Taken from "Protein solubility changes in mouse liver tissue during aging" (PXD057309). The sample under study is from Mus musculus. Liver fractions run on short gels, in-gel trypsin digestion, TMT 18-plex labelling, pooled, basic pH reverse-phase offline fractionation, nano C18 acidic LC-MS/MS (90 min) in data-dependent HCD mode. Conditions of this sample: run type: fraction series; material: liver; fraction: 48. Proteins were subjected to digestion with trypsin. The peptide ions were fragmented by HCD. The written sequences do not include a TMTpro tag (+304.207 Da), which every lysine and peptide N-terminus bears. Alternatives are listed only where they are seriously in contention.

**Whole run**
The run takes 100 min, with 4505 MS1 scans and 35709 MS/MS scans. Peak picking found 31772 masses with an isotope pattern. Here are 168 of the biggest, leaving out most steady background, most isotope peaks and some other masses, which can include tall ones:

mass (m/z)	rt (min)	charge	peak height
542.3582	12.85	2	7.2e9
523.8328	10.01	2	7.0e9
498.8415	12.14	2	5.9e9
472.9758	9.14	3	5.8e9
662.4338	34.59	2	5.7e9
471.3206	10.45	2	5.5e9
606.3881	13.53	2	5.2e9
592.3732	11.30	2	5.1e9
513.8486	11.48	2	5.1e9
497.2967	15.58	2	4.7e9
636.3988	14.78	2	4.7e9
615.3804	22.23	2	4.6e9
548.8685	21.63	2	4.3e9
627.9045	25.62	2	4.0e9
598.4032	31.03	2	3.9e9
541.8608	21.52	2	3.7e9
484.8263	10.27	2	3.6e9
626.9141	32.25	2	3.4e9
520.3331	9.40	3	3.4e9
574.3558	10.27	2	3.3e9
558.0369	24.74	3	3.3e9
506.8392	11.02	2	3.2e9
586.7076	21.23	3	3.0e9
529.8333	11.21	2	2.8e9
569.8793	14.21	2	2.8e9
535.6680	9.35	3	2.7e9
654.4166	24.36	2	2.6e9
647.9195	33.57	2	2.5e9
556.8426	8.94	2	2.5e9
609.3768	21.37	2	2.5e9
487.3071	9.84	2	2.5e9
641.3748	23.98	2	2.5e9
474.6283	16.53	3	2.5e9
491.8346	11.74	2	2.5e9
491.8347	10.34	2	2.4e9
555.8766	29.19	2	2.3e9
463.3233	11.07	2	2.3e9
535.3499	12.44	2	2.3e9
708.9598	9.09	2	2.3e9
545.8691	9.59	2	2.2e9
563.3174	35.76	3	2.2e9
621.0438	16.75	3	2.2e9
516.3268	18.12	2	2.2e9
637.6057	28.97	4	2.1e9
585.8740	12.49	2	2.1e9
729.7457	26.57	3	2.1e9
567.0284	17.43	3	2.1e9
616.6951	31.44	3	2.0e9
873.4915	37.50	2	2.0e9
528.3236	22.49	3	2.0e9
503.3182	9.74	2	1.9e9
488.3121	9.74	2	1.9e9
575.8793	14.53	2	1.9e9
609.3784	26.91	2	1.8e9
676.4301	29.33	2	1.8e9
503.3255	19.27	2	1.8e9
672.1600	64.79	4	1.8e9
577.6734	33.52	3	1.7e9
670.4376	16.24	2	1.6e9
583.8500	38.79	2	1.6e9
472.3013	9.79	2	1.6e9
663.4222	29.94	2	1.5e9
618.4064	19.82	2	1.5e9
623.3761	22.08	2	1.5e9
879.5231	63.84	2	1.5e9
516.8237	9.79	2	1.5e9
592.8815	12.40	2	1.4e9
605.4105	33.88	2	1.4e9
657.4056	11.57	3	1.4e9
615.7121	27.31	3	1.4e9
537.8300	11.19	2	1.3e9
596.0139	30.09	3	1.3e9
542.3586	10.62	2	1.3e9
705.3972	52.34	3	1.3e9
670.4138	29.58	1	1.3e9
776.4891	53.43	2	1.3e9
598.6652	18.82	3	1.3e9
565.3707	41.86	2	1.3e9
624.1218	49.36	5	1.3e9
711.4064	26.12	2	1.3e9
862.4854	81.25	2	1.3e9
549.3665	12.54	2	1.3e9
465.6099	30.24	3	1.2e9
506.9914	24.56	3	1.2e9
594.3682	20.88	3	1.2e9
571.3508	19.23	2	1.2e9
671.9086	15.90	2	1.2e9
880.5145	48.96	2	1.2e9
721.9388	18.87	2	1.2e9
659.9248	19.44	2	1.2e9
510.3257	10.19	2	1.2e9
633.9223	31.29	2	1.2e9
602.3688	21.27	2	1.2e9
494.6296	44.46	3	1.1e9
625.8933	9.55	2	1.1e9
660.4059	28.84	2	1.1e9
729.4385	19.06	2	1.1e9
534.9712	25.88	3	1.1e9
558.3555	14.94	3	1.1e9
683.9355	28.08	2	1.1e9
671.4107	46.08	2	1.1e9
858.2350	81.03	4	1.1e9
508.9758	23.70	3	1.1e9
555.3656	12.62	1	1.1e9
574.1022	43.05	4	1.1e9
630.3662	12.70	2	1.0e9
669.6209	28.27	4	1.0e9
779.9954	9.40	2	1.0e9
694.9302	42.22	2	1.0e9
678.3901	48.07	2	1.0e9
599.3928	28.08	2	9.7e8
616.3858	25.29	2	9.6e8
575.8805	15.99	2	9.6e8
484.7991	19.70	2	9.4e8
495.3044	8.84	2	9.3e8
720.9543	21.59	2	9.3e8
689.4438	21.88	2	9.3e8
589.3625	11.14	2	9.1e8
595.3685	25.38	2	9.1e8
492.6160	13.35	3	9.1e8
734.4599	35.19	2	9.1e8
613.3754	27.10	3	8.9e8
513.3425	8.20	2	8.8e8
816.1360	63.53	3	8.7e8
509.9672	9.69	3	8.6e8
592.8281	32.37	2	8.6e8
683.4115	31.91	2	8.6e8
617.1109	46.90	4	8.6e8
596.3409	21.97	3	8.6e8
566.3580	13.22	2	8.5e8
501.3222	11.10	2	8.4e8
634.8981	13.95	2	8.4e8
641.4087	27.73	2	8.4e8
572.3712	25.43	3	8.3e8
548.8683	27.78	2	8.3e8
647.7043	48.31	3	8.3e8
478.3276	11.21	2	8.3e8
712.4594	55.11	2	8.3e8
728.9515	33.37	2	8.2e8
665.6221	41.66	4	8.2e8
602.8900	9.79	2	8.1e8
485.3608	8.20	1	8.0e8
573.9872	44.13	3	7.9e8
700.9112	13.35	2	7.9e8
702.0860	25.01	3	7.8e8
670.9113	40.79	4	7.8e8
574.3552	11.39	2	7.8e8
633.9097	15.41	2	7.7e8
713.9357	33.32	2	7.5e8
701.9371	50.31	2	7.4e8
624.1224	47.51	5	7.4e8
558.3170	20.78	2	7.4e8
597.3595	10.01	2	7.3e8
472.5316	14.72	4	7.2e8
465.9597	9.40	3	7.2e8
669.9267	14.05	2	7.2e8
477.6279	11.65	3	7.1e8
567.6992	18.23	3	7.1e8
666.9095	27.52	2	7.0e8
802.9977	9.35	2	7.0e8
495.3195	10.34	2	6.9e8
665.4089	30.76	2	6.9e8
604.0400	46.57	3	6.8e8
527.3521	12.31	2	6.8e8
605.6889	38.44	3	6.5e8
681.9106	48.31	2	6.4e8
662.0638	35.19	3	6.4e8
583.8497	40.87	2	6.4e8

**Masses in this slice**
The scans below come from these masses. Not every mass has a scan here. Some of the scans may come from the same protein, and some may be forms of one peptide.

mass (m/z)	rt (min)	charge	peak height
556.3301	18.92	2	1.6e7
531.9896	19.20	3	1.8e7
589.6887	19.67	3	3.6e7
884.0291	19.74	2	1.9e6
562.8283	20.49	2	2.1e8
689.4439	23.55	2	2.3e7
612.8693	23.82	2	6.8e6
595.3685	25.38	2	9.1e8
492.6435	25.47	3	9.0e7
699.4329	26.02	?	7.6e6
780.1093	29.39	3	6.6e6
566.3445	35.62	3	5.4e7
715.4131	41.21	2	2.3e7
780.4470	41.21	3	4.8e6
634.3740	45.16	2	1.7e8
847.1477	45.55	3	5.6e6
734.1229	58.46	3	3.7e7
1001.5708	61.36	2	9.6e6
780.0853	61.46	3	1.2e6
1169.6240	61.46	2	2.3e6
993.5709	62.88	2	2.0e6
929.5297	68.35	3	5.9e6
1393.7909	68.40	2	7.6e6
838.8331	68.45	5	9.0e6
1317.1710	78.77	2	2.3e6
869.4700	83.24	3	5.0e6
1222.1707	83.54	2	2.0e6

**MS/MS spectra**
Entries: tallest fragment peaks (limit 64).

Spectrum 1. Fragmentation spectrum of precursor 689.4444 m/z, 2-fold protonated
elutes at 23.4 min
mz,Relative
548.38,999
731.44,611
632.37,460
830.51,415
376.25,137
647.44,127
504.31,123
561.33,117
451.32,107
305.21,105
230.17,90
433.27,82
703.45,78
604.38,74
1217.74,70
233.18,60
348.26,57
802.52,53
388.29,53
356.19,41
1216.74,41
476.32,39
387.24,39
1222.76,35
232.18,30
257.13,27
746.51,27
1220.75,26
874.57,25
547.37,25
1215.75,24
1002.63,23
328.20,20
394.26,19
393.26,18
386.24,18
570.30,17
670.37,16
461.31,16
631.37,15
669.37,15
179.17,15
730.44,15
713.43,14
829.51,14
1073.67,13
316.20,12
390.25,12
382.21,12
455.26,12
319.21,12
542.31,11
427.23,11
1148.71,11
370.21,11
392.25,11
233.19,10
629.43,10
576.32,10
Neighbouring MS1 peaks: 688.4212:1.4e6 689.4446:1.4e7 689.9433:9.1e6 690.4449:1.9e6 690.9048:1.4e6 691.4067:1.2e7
Peptide: AGAGAVVPK [99%]
Peak assignments:
ion	m/z
int GAGA	257.13
tag ion	305.21
a1	348.26
b1	376.25
b2	433.27
y1	451.32
a3	476.32
b3	504.31
y2	548.38
b4	561.33
a5	604.38
y3-H2O	629.43
b5	632.37
y3	647.44
a6	703.45
b6-H2O	713.43
b6	731.44
y4	746.51
a7	802.52
b7	830.51
y6	874.57
y8	1002.63

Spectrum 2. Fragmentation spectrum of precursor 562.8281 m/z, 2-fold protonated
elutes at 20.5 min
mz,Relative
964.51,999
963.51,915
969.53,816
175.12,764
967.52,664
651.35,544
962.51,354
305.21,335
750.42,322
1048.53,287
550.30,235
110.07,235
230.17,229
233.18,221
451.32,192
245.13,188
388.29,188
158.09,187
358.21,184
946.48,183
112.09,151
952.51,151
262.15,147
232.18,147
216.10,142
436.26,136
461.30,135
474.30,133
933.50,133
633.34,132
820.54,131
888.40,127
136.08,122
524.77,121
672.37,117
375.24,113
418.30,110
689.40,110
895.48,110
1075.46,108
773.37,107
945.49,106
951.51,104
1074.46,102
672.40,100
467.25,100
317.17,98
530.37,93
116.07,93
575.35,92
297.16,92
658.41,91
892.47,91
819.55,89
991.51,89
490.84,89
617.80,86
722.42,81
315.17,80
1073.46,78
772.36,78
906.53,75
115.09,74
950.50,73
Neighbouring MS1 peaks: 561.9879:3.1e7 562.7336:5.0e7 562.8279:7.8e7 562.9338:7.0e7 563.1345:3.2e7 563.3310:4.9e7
Peptide: MNTVLSR [99%]
Peak assignments:
ion	m/z
immonium R-NH3	112.09
y1-NH3	158.09
y1	175.12
y2-NH3	245.13
y2	262.15
int NTV-H2O	297.16
tag ion	305.21
int NTV	315.17
y3-NH3	358.21
y3	375.24
b1	436.26
y4	474.30
b2	550.30
y5	575.35
b3-H2O	633.34
b3	651.35
y6-NH3	672.37
y6	689.40
a4	722.42
b4	750.42
b6-NH3	933.50

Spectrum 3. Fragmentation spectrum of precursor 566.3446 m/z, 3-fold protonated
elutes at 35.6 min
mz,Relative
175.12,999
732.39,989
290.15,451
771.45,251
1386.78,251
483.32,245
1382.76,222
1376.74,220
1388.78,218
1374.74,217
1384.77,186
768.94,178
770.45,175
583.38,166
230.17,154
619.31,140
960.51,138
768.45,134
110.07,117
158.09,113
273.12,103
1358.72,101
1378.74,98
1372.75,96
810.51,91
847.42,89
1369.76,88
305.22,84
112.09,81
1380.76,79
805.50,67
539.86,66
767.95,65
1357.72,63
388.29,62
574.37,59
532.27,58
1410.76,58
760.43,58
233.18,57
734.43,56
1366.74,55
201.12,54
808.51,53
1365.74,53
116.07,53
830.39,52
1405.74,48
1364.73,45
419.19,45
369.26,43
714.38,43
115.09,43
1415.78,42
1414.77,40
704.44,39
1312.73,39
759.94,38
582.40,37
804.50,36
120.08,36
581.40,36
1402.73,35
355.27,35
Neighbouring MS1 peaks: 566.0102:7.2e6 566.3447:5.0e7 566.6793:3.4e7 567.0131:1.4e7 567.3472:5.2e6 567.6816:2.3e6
Peptide: KLDLSLEDR [99%]
Peak assignments:
ion	m/z
immonium R-NH3	112.09
y1-NH3	158.09
y1	175.12
int LS	201.12
y2-NH3	273.12
y2	290.15
tag ion	305.22
b1²⁺	369.26
y3	419.19
b3²⁺	483.32
y4	532.27
b4²⁺	539.86
b5-H2O²⁺	574.37
b5²⁺	583.38
y5	619.31
b7²⁺	704.44
y6-H2O	714.38
y6	732.39
y7-NH3	830.39
y7	847.42
y8	960.51

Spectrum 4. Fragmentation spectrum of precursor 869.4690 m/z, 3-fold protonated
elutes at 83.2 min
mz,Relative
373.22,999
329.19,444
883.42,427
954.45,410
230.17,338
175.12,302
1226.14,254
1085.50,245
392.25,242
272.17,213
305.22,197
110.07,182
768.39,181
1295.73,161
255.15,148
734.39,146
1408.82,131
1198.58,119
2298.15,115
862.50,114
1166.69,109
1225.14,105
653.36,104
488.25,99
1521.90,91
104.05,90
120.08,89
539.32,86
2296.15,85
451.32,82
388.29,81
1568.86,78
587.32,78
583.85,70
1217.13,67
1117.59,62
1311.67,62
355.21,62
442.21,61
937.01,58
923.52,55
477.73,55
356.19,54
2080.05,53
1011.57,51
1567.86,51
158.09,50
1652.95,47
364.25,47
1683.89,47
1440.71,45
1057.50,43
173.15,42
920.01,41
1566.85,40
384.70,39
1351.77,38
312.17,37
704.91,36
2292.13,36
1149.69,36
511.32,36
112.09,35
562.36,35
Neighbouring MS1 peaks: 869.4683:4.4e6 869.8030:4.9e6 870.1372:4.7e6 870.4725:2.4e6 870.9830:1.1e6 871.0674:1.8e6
Peptide: SFNDDAMLIEKFVDTPR [99%]
Peak assignments:
ion	m/z
immonium M	104.05
immonium R-NH3	112.09
immonium F	120.08
y1-NH3	158.09
y1	175.12
y2-NH3	255.15
y2	272.17
tag ion	305.22
y3-H2O	355.21
y3-NH3	356.19
a1	364.25
y3	373.22
b1	392.25
y4	488.25
a2	511.32
b2	539.32
int EK	562.36
y7²⁺	583.85
y5	587.32
b3	653.36
y9²⁺	704.91
y6	734.39
b4	768.39
y12²⁺	862.50
b5	883.42
y13²⁺	920.01
b11²⁺	937.01
b6	954.45
a7	1057.50
b7	1085.50
b14²⁺	1117.59
y7	1166.69
b8	1198.58
y8	1295.73
b9	1311.67
y9	1408.82
b10	1440.71
y10	1521.90
y11	1652.95

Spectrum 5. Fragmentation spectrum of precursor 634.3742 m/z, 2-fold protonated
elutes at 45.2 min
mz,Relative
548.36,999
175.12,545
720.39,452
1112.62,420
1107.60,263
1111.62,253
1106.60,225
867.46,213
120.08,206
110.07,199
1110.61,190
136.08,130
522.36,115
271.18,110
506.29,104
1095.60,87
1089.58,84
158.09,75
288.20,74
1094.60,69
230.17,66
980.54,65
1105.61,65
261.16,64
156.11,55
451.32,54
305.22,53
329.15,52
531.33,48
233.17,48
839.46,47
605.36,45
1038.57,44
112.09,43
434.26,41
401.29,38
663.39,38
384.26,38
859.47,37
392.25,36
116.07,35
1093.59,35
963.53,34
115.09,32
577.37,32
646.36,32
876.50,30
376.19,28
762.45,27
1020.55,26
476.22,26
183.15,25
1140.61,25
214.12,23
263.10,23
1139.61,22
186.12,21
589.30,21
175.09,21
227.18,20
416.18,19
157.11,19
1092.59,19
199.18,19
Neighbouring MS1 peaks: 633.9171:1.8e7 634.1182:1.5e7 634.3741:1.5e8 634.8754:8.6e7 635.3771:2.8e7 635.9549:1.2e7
Peptide: SNVDFLLR [99%]
Peak assignments:
ion	m/z
immonium R-NH3	112.09
immonium F	120.08
y1-H2O	157.11
y1-NH3	158.09
y1	175.12
int NV-CO	186.12
int LL-CO	199.18
int NV	214.12
int LL	227.18
int FL-CO	233.17
int FL	261.16
int DF	263.10
y2-NH3	271.18
y2	288.20
tag ion	305.22
int NVD	329.15
int DFL	376.19
y3-NH3	384.26
b1	392.25
y3	401.29
int NVDF	476.22
b2	506.29
y4-NH3	531.33
y4	548.36
a3	577.37
b3	605.36
y5-NH3	646.36
y5	663.39
b4	720.39
y6	762.45
a5	839.46
y7-NH3	859.47
b5	867.46
y7	876.50
b6	980.54

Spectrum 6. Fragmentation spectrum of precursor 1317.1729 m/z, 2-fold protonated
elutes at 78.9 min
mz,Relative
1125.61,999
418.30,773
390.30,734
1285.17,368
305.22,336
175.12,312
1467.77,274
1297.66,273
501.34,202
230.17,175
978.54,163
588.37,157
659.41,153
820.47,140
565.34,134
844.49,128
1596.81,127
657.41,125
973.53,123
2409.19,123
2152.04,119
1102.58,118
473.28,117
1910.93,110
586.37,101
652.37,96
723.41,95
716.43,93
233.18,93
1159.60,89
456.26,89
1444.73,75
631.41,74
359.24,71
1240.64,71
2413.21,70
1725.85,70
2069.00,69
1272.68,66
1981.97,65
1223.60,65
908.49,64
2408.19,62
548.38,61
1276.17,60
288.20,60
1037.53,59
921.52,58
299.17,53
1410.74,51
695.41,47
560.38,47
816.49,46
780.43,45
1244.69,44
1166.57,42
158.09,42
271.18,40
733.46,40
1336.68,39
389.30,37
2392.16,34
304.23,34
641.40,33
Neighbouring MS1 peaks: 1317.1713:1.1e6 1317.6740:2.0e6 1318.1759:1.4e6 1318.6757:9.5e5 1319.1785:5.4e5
Peptide: IM[Oxidation]SAGQEEGIGDFGTYALNALR [99%]
Peak assignments:
ion	m/z
y1-NH3	158.09
y1	175.12
y2-NH3	271.18
y2	288.20
int ALN	299.17
tag ion	305.22
y3	359.24
a1	390.30
b1	418.30
y4-NH3	456.26
y4	473.28
b2-CH4SO	501.34
b2	565.34
y5	586.37
b3-CH4SO	588.37
b3	652.37
y6	657.41
b4-CH4SO	659.41
a4	695.41
b5-CH4SO	716.43
b4	723.41
b5	780.43
y7	820.47
b6-CH4SO	844.49
b6	908.49
y8	921.52
b7-CH4SO	973.53
y9	978.54
b7	1037.53
b8-CH4SO	1102.58
y10	1125.61
b9-CH4SO	1159.60
b8	1166.57
b9	1223.60
y11	1240.64
b10-CH4SO	1272.68
p-CH4SO²⁺	1285.17
y12	1297.66
b10	1336.68
y13	1410.74
b12-CH4SO	1444.73
y14	1467.77
y15	1596.81
y16	1725.85
y18	1910.93
y19	1981.97
y20	2069.00
y21-CH4SO	2152.04

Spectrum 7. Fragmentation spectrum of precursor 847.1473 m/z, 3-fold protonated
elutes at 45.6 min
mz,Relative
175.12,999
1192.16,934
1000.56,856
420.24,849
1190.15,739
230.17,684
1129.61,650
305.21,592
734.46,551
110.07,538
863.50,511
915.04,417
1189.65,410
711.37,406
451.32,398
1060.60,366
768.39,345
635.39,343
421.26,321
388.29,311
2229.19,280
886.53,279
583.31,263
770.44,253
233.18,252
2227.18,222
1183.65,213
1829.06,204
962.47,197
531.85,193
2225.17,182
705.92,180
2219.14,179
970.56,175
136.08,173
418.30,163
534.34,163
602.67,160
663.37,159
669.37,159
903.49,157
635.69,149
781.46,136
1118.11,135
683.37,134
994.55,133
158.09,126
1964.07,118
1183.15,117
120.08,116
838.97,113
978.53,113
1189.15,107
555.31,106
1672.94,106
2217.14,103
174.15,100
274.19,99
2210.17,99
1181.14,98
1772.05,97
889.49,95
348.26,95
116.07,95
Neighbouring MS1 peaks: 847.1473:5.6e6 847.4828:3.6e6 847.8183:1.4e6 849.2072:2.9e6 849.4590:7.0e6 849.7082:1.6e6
Peptide: DYQGPLKEHEVTIFVR [99%]
Peak assignments:
ion	m/z
immonium H	110.07
immonium F	120.08
immonium Y	136.08
y1-NH3	158.09
y1	175.12
y2	274.19
tag ion	305.21
b1	420.24
y3	421.26
y4	534.34
a2	555.31
b2	583.31
y5	635.39
a3	683.37
b7²⁺	705.92
b3	711.37
y6	734.46
b4	768.39
b8²⁺	770.44
y10²⁺	781.46
b9²⁺	838.97
y7	863.50
y12²⁺	886.53
b10²⁺	903.49
y13²⁺	915.04
y14-NH3²⁺	970.56
b6	978.53
b12-H2O²⁺	994.55
y8	1000.56
y15²⁺	1060.60
y9	1129.61
y12	1772.05
y13	1829.06

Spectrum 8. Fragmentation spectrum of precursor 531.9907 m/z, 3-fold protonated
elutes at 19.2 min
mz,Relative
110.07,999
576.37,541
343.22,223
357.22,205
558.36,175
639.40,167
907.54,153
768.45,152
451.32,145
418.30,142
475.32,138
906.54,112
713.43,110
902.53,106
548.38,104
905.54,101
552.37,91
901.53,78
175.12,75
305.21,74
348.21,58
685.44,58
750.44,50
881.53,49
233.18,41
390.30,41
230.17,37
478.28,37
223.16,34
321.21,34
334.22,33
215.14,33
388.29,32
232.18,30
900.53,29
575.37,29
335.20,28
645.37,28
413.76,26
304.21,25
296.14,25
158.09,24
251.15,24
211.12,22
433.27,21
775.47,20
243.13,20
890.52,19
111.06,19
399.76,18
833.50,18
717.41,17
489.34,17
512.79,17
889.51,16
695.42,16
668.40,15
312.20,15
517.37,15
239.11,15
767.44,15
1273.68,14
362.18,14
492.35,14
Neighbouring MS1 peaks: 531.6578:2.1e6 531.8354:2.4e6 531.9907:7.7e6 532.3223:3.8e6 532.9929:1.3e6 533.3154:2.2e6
Peptide: IGTHLESTK [99%]
Peak assignments:
ion	m/z
immonium H	110.07
int TH-CO	211.12
int LE-CO	215.14
int HL-CO	223.16
int TH	239.11
int LE	243.13
int HL	251.15
int GTH	296.14
tag ion	305.21
b4-H2O²⁺	348.21
b4²⁺	357.22
a1	390.30
b5²⁺	413.76
b1	418.30
y1	451.32
b2	475.32
b6²⁺	478.28
b7-H2O²⁺	512.79
a3	548.38
y2	552.37
b3-H2O	558.36
b3	576.37
y3	639.40
a4	685.44
b4-H2O	695.42
b4	713.43
y4-H2O	750.44
y4	768.45
y5	881.53

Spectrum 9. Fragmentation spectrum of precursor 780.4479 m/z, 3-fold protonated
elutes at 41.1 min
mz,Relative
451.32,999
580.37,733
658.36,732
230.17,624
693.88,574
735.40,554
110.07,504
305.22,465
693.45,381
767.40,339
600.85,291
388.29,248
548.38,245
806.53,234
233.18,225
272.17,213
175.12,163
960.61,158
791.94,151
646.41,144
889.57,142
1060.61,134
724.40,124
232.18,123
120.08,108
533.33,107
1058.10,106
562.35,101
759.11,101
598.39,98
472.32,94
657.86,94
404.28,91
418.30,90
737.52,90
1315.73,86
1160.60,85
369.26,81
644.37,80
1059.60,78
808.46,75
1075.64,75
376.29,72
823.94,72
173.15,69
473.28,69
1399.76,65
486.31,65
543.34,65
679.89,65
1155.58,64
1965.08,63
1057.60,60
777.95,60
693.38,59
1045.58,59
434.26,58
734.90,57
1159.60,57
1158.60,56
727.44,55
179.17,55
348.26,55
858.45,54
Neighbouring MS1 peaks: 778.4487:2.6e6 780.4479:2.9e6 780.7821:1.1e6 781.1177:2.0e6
Peptide: KSFNDDAM[Oxidation]LIEK [99%]
Peak assignments:
ion	m/z
immonium F	120.08
tag ion	305.22
b1²⁺	369.26
y1	451.32
b3²⁺	486.31
b4²⁺	543.34
y2-H2O	562.35
y2	580.37
b5²⁺	600.85
b6²⁺	658.36
y3	693.45
b7²⁺	693.88
b1	737.52
p-CH4SO³⁺	759.11
b8²⁺	767.40
y4	806.53
b9²⁺	823.94
y5-CH4SO	889.57
y6-CH4SO	960.61
y7-CH4SO	1075.64
b6	1315.73

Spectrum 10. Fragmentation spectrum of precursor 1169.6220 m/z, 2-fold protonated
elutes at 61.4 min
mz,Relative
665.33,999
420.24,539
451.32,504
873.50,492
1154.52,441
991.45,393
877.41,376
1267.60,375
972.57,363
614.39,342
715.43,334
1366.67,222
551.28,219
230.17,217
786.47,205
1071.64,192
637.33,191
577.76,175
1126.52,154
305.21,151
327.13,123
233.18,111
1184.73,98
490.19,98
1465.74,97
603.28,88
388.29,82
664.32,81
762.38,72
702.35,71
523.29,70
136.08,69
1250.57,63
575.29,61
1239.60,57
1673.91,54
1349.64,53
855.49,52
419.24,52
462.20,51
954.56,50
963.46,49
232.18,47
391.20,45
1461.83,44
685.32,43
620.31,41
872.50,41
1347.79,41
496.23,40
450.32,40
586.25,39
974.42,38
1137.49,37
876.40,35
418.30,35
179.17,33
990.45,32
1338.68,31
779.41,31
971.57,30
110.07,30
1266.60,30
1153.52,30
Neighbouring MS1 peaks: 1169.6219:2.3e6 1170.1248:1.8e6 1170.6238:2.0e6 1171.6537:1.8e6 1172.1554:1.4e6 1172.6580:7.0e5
Peptide: DMNPDNYLVVSATYK [99%]
Peak assignments:
ion	m/z
immonium Y	136.08
tag ion	305.21
int NPD	327.13
int NYL	391.20
b1	420.24
y1	451.32
int PDNY	490.19
a2	523.29
b2	551.28
int PDNYL	603.28
y2	614.39
a3	637.33
b3	665.33
int PDNYLV	702.35
y3	715.43
b4	762.38
y4	786.47
y5-H2O	855.49
y5	873.50
b5	877.41
y6-H2O	954.56
a6	963.46
y6	972.57
b6-NH3	974.42
b6	991.45
y7	1071.64
a7	1126.52
b7-NH3	1137.49
b7	1154.52
y8	1184.73
a8	1239.60
b8-NH3	1250.57
b8	1267.60
a9	1338.68
y9	1347.79
b9-NH3	1349.64
b9	1366.67
y10	1461.83
b10	1465.74
y12	1673.91

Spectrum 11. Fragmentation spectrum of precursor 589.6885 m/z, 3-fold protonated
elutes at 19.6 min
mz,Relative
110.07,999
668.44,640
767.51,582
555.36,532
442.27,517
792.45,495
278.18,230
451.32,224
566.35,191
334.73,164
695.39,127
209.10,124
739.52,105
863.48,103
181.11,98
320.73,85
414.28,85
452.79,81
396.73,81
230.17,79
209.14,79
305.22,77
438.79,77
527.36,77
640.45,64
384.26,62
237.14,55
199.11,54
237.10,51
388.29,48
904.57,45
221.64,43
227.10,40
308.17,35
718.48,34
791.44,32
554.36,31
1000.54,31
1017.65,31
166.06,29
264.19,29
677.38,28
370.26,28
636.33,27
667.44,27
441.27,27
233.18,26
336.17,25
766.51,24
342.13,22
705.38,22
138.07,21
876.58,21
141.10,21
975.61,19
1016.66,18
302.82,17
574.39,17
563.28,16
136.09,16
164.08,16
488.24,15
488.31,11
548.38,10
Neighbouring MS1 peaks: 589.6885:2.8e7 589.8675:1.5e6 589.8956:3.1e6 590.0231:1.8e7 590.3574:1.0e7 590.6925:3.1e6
Peptide: HLLVHAPEDK [99%]
Peak assignments:
ion	m/z
immonium H	110.07
int HA-CO	181.11
int PE-CO	199.11
int HA	209.10
int VH-CO	209.14
b1²⁺	221.64
int PE	227.10
int VH	237.14
b2²⁺	278.18
tag ion	305.22
int VHA	308.17
b3²⁺	334.73
int PED	342.13
b4²⁺	384.26
y4²⁺	396.73
a1	414.28
b1	442.27
y1	451.32
b5²⁺	452.79
b6²⁺	488.31
a2	527.36
b2	555.36
y2	566.35
a3	640.45
b3	668.44
y3-H2O	677.38
y3	695.39
a4	739.52
b4	767.51
y4	792.45
y5	863.48
a5	876.58
b5	904.57
b6	975.61
y6	1000.54

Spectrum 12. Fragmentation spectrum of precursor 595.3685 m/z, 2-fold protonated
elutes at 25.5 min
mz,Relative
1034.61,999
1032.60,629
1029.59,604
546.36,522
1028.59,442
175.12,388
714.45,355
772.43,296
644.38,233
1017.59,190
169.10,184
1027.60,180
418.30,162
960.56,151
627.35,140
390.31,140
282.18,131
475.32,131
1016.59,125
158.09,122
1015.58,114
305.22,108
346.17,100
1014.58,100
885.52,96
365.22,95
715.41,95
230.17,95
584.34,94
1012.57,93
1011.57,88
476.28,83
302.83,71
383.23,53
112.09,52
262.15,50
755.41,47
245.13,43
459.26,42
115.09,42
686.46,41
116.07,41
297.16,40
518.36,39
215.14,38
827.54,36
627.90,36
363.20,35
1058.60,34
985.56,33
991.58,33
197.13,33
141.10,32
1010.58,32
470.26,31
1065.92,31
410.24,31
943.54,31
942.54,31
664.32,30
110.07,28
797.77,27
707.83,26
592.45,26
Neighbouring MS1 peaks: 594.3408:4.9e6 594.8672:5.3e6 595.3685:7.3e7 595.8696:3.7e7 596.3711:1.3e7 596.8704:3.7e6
Peptide: LGAPALTSR [99%]
Peak assignments:
ion	m/z
immonium R-NH3	112.09
y1-NH3	158.09
y1	175.12
y2-NH3	245.13
y2	262.15
int PAL	282.18
int GAPA	297.16
tag ion	305.22
y3-NH3	346.17
y3	363.20
int PALT	383.23
a1	390.31
b1	418.30
y4-NH3	459.26
int PALTS	470.26
b2	475.32
y4	476.28
a3	518.36
b3	546.36
y6-NH3	627.35
y6	644.38
a5	686.46
b5	714.45
y7	715.41
y8-NH3	755.41
y8	772.43
b6	827.54

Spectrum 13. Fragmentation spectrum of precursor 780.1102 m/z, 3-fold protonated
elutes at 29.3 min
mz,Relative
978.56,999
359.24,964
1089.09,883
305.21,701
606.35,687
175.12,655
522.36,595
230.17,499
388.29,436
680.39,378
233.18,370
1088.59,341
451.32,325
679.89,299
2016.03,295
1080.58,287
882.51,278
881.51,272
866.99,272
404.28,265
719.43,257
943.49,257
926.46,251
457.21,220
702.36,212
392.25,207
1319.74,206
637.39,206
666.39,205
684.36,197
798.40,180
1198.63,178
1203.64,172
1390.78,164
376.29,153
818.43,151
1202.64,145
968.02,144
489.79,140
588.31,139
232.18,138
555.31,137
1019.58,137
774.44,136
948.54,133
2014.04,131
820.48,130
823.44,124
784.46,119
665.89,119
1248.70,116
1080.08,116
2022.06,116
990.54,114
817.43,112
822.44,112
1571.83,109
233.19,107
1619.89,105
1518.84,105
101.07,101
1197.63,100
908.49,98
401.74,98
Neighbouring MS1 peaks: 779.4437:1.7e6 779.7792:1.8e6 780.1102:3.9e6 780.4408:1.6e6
Peptide: VSDLTQAANKNNDALR [99%]
Peak assignments:
ion	m/z
immonium Q	101.07
y1	175.12
tag ion	305.21
y3	359.24
a1	376.29
b1	404.28
y5	588.31
b3	606.35
y6	702.36
b4	719.43
p-NH3³⁺	774.44
b5	820.48
y13²⁺	866.99
b6	948.54
y15²⁺	968.02
b13²⁺	990.54
b7	1019.58
y8	1248.70
y9	1319.74
y10	1390.78
y11	1518.84
y12	1619.89
Likely co-fragmented peptide: SYENQKPPFDAK/3 at m/z 779.45, with y1 451.32, y2 522.36, b2 555.31, y3 637.39, b3 684.36, y4 784.46, b4 798.40, y5 881.51, b5 926.46, y6 978.56

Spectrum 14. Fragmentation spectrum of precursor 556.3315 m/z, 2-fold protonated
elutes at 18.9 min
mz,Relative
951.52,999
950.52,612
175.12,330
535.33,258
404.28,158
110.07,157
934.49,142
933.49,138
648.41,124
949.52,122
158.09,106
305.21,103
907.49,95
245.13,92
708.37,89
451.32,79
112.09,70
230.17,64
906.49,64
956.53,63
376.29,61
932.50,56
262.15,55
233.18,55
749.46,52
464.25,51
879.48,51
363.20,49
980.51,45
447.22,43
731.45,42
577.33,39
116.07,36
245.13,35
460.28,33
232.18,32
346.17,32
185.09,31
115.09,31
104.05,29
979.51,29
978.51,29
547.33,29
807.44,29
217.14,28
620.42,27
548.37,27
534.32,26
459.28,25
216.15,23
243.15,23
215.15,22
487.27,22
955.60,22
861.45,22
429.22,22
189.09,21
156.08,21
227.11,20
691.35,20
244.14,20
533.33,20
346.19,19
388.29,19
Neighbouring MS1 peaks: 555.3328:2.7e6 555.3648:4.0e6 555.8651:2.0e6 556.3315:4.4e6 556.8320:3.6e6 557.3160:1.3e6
Peptide: VMITTSR [99%]
Peak assignments:
ion	m/z
immonium M	104.05
immonium R-NH3	112.09
y1-NH3	158.09
y1	175.12
y2-H2O	244.14
y2-NH3	245.13
y2	262.15
tag ion	305.21
y3-NH3	346.17
y3	363.20
a1	376.29
b1	404.28
y4-NH3	447.22
y4	464.25
b2	535.33
p-H2O²⁺	547.33
y5	577.33
a3	620.42
b3	648.41
y6-NH3	691.35
y6	708.37
b4-H2O	731.45
b4	749.46

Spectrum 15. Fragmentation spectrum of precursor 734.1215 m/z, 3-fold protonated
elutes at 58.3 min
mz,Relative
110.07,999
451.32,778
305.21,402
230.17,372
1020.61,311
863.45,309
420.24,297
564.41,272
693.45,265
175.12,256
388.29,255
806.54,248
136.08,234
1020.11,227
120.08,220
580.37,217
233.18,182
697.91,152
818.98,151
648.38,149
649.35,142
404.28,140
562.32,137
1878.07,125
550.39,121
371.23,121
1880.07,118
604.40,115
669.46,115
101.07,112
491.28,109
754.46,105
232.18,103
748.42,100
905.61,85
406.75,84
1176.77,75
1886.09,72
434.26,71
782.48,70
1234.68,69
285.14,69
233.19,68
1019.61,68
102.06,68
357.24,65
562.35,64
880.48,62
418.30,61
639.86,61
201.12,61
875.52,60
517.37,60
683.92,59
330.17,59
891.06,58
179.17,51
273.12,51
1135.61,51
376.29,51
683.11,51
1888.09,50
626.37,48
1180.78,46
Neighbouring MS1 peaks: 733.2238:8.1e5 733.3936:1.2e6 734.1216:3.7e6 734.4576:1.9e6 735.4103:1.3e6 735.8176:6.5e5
Peptide: DAASVDKVLELK [99%]
Peak assignments:
ion	m/z
immonium E	102.06
tag ion	305.21
b1	420.24
y1	451.32
b2	491.28
b3	562.32
y2	564.41
b7-NH3²⁺	639.86
b7²⁺	648.38
b4	649.35
y6²⁺	669.46
y3	693.45
b8²⁺	697.91
b5	748.42
b9²⁺	754.46
y4	806.54
b10²⁺	818.98
b6	863.45
b11²⁺	875.52
y11²⁺	891.06
y5	905.61

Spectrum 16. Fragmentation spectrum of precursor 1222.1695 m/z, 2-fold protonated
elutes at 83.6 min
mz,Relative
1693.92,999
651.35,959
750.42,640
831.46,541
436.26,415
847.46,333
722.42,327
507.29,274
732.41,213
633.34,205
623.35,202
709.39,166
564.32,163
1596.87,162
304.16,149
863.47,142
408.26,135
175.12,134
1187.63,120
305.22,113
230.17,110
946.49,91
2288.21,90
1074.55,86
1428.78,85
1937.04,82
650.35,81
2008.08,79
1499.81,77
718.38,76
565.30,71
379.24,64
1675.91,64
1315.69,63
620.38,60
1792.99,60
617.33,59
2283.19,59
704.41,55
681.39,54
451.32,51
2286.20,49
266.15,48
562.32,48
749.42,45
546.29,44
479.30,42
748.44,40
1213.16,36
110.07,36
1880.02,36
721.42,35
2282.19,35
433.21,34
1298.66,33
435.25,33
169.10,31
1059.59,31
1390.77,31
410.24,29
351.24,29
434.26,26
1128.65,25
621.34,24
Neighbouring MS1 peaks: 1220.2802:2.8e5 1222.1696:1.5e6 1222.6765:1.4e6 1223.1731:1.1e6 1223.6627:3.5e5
Peptide: MAGSVPPALQLQDLTALEER [99%]
Peak assignments:
ion	m/z
int PA	169.10
y1	175.12
int PPA	266.15
y2	304.16
tag ion	305.22
int PPAL	379.24
a1	408.26
int PALQ	410.24
y3	433.21
b1	436.26
a2	479.30
b2	507.29
y4	546.29
b3	564.32
y5	617.33
int PPALQL	620.38
a4	623.35
b4-H2O	633.34
b4	651.35
y6	718.38
a5	722.42
b5-H2O	732.41
b5	750.42
y7	831.46
b6	847.46
y8	946.49
y9	1074.55
b9	1128.65
y10	1187.63
p-H2O²⁺	1213.16
y11-NH3	1298.66
y11	1315.69
y12	1428.78
y13	1499.81
y14	1596.87
y15-H2O	1675.91
y15	1693.92
y16	1792.99
y17	1880.02
y18	1937.04
y19	2008.08

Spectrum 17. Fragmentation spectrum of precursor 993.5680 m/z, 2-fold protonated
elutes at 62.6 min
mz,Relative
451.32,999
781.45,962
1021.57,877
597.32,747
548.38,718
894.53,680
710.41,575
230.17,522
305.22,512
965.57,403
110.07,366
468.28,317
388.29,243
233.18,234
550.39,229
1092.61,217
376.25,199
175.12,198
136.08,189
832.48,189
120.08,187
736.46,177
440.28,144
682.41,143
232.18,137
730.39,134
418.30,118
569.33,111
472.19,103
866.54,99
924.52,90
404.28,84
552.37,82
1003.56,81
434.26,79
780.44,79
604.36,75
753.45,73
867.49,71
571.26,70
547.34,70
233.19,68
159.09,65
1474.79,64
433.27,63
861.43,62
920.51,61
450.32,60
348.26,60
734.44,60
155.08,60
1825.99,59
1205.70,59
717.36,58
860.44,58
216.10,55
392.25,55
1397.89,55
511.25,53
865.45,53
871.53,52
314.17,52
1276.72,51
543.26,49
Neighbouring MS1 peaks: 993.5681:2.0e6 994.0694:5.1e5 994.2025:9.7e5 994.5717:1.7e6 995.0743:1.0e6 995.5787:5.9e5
Peptide: YEIALAPGMGEVK [99%]
Peak assignments:
ion	m/z
immonium Y	136.08
int PG	155.08
tag ion	305.22
int EIA	314.17
a1	440.28
y1	451.32
b1	468.28
int PGMGE	472.19
y2	550.39
a2	569.33
int PGMGEV	571.26
b2	597.32
a3	682.41
b3	710.41
y4	736.46
a4	753.45
b4	781.45
a5	866.54
y5	867.49
b5	894.53
y6	924.52
b6	965.57
y7-H2O	1003.56
y7	1021.57
y8	1092.61
y9	1205.70
y10	1276.72

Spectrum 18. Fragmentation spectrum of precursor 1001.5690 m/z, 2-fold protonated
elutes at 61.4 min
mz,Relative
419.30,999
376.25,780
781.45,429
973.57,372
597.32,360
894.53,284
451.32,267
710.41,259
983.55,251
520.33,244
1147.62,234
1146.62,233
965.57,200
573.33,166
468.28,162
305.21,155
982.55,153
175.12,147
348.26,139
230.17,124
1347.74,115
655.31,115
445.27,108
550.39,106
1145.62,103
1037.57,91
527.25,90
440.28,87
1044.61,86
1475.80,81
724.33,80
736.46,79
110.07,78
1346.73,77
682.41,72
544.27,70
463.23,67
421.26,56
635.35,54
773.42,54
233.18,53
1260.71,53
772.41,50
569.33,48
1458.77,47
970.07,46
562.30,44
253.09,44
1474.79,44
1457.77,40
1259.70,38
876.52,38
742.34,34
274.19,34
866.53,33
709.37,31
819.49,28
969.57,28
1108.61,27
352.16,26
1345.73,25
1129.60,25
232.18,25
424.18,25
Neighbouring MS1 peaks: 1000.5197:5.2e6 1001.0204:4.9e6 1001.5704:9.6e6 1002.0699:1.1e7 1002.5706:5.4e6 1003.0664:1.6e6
Compared with scan 17, the neutral mass is about 16.00 Da heavier. The peaks in common include scan 17's b2, b3, b4, b5, b6, y1, y2 and y4. Shifted by that mass: that scan's y7 to 1037.57, y8 to 1108.61.
Peptide: YEIALAPGM[Oxidation]GEVK [98%]
Peak assignments:
ion	m/z
tag ion	305.21
a1	440.28
y1	451.32
b1	468.28
y2	550.39
a2	569.33
b2	597.32
a3	682.41
b3	710.41
y4	736.46
b4	781.45
y5-CH4SO	819.49
a5	866.53
b5-H2O	876.52
b5	894.53
b6	965.57
p-CH4SO²⁺	969.57
p-CH4SO²⁺ iso1	970.07
y7-CH4SO	973.57
y7	1037.57
b7-H2O	1044.61
y8	1108.61
b10-CH4SO	1259.70
b10-CH4SO iso1	1260.71

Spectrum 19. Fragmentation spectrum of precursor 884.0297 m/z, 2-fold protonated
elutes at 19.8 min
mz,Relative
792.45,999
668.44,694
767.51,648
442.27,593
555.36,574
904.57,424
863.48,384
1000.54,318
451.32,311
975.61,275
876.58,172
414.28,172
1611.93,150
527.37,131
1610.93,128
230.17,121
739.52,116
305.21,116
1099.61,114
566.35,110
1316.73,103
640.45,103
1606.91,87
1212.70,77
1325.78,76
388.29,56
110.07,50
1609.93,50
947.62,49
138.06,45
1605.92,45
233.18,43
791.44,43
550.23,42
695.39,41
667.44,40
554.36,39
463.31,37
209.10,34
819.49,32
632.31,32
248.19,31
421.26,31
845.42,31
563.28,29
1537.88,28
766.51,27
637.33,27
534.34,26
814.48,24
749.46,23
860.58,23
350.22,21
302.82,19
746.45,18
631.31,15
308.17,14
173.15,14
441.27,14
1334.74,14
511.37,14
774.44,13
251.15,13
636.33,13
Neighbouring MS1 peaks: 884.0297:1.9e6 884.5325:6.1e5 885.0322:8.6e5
The same neutral mass as scan 11, at another charge and at about the same time. Shared peaks include scan 11's b5, b6, y1, y2, y3, y4, y5 and y6.
Peptide: HLLVHAPEDK [99%]
Peak assignments:
ion	m/z
immonium H	110.07
int HA	209.10
tag ion	305.21
int VHA	308.17
int LVH	350.22
a1	414.28
int LVHA	421.26
b1	442.27
y1	451.32
int LLVH	463.31
a2	527.37
b2	555.36
y2	566.35
a3	640.45
b3	668.44
y3	695.39
a4	739.52
b4	767.51
y4-H2O	774.44
y4	792.45
y5	863.48
a5	876.58
b5	904.57
a6	947.62
b6	975.61
y6	1000.54
y7	1099.61
y8	1212.70
b9	1316.73
y9	1325.78

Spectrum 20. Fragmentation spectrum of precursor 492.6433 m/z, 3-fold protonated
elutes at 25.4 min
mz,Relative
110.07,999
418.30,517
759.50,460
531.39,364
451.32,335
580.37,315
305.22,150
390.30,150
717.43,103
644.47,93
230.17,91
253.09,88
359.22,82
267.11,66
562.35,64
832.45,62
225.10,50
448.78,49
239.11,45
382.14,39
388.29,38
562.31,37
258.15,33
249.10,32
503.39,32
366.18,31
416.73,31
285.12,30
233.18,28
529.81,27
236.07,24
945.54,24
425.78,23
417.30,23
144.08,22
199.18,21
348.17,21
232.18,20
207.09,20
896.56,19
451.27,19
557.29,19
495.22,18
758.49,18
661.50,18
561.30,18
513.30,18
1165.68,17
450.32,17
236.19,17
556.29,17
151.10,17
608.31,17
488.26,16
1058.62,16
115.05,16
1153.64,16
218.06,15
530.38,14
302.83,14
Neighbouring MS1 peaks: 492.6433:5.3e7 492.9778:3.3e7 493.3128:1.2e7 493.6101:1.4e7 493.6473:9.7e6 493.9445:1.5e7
Peptide: IILDHEK [99%]
Peak assignments:
ion	m/z
immonium H	110.07
int DH-CO	225.10
int HE-CO	239.11
int HE-H2O	249.10
int DH	253.09
int HE	267.11
tag ion	305.22
y3²⁺	359.22
int LDH	366.18
int DHE	382.14
a1	390.30
y4²⁺	416.73
b1	418.30
b5²⁺	448.78
y1	451.32
int LDHE	495.22
a2	503.39
b6²⁺	513.30
y6²⁺	529.81
b2	531.39
y2-H2O	562.35
y2	580.37
b3	644.47
y3	717.43
b4	759.50
y4	832.45
b5	896.56
y5	945.54
y6	1058.62

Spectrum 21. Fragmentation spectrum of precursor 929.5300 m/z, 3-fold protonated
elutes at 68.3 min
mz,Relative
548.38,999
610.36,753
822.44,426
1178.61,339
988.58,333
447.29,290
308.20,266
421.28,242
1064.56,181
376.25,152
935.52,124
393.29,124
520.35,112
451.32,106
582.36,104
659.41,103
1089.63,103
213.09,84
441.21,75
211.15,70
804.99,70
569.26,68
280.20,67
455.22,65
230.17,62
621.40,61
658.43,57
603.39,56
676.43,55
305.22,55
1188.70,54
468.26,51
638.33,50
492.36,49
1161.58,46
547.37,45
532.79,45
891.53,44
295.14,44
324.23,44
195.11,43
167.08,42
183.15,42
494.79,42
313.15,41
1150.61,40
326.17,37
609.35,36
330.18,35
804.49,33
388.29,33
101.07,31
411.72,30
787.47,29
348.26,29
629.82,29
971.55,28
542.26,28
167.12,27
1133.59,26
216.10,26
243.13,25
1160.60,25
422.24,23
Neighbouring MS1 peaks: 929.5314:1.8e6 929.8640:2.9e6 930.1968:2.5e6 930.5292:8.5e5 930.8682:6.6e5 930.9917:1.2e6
Peptide: AAYPDLENPPLIVTPSQQPK [99%]
Peak assignments:
ion	m/z
immonium Q	101.07
int PP-CO	167.12
int PL-CO	183.15
int PP	195.11
int PL	211.15
int PD	213.09
int SQ	216.10
int LE	243.13
int PSQ-H2O	295.14
tag ion	305.22
int PPL	308.20
int PSQ	313.15
int PLI	324.23
int PDL	326.17
a1	348.26
b1	376.25
int PPLI	421.28
int NPPL	422.24
int PSQQ	441.21
b2	447.29
y1	451.32
int PDLE	455.22
y6²⁺	494.79
int PPLIV	520.35
y2	548.38
int PDLEN	569.26
a3	582.36
b3	610.36
int PPLIVT	621.40
y3-H2O	658.43
y3-NH3	659.41
y3	676.43
y4-NH3	787.47
y4	804.49
y12²⁺	804.99
b5	822.44
y5	891.53
b6	935.52
y6-NH3	971.55
y6	988.58
b7	1064.56
y7	1089.63
a8	1150.61
b8-H2O	1160.60
b8-NH3	1161.58
b8	1178.61
y8	1188.70

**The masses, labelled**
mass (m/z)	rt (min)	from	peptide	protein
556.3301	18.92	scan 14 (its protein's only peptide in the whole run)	VMITTSR	Imp4 (rests on one peptide)
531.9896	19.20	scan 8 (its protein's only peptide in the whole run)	IGTHLESTK	Dnttip2 (rests on one peptide)
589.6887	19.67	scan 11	HLLVHAPEDK	Acly
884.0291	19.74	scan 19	HLLVHAPEDK	Acly
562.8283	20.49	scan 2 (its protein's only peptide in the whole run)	MNTVLSR	Spcs3 (rests on one peptide)
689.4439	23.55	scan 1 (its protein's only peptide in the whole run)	AGAGAVVPK	Ndufs7 (rests on one peptide)
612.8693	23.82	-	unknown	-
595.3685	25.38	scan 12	LGAPALTSR	Shmt2
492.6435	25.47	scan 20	IILDHEK	Rars1
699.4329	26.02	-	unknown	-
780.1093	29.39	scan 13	VSDLTQAANKNNDALR	Des
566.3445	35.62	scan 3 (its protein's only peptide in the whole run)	KLDLSLEDR	Xrcc1 (rests on one peptide)
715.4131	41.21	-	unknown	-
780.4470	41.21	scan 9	KSFNDDAM[Oxidation]LIEK	Mccc1
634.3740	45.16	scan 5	SNVDFLLR	Mccc1
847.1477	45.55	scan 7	DYQGPLKEHEVTIFVR	Acly
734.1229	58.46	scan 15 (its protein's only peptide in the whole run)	DAASVDKVLELK	Hnrnpdl (rests on one peptide)
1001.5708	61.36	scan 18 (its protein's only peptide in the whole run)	YEIALAPGM[Oxidation]GEVK	Cyp27a1 (rests on one peptide)
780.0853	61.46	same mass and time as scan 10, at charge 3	DMNPDNYLVVSATYK	Gas2
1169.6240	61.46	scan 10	DMNPDNYLVVSATYK	Gas2
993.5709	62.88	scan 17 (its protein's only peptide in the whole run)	YEIALAPGMGEVK	Cyp27a1 (rests on one peptide)
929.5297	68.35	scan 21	AAYPDLENPPLIVTPSQQPK	Rars1
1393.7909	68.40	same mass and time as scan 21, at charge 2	AAYPDLENPPLIVTPSQQPK	Rars1
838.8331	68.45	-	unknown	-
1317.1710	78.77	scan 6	IM[Oxidation]SAGQEEGIGDFGTYALNALR	Dmgdh
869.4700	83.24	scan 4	SFNDDAMLIEKFVDTPR	Mccc1
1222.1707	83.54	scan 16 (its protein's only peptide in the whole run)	MAGSVPPALQLQDLTALEER	Aspdh (rests on one peptide)

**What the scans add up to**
- Scans 4, 5 and 9: 3 peptides of Methylcrotonoyl-CoA carboxylase subunit alpha, mitochondrial (Mccc1, Q99MR8). These scans cover residues 233-250 and 461-468 of its 717 residues.
- Scans 7, 11 and 19: 2 peptides of ATP-citrate synthase (Acly, Q3V117). These scans cover residues 168-177 and 363-378 of its 1101 residues.
- Scans 20 and 21: 2 peptides of Arginine--tRNA ligase, cytoplasmic (Rars1, Q9D0I9). These scans cover residues 90-109 and 564-570 of its 660 residues.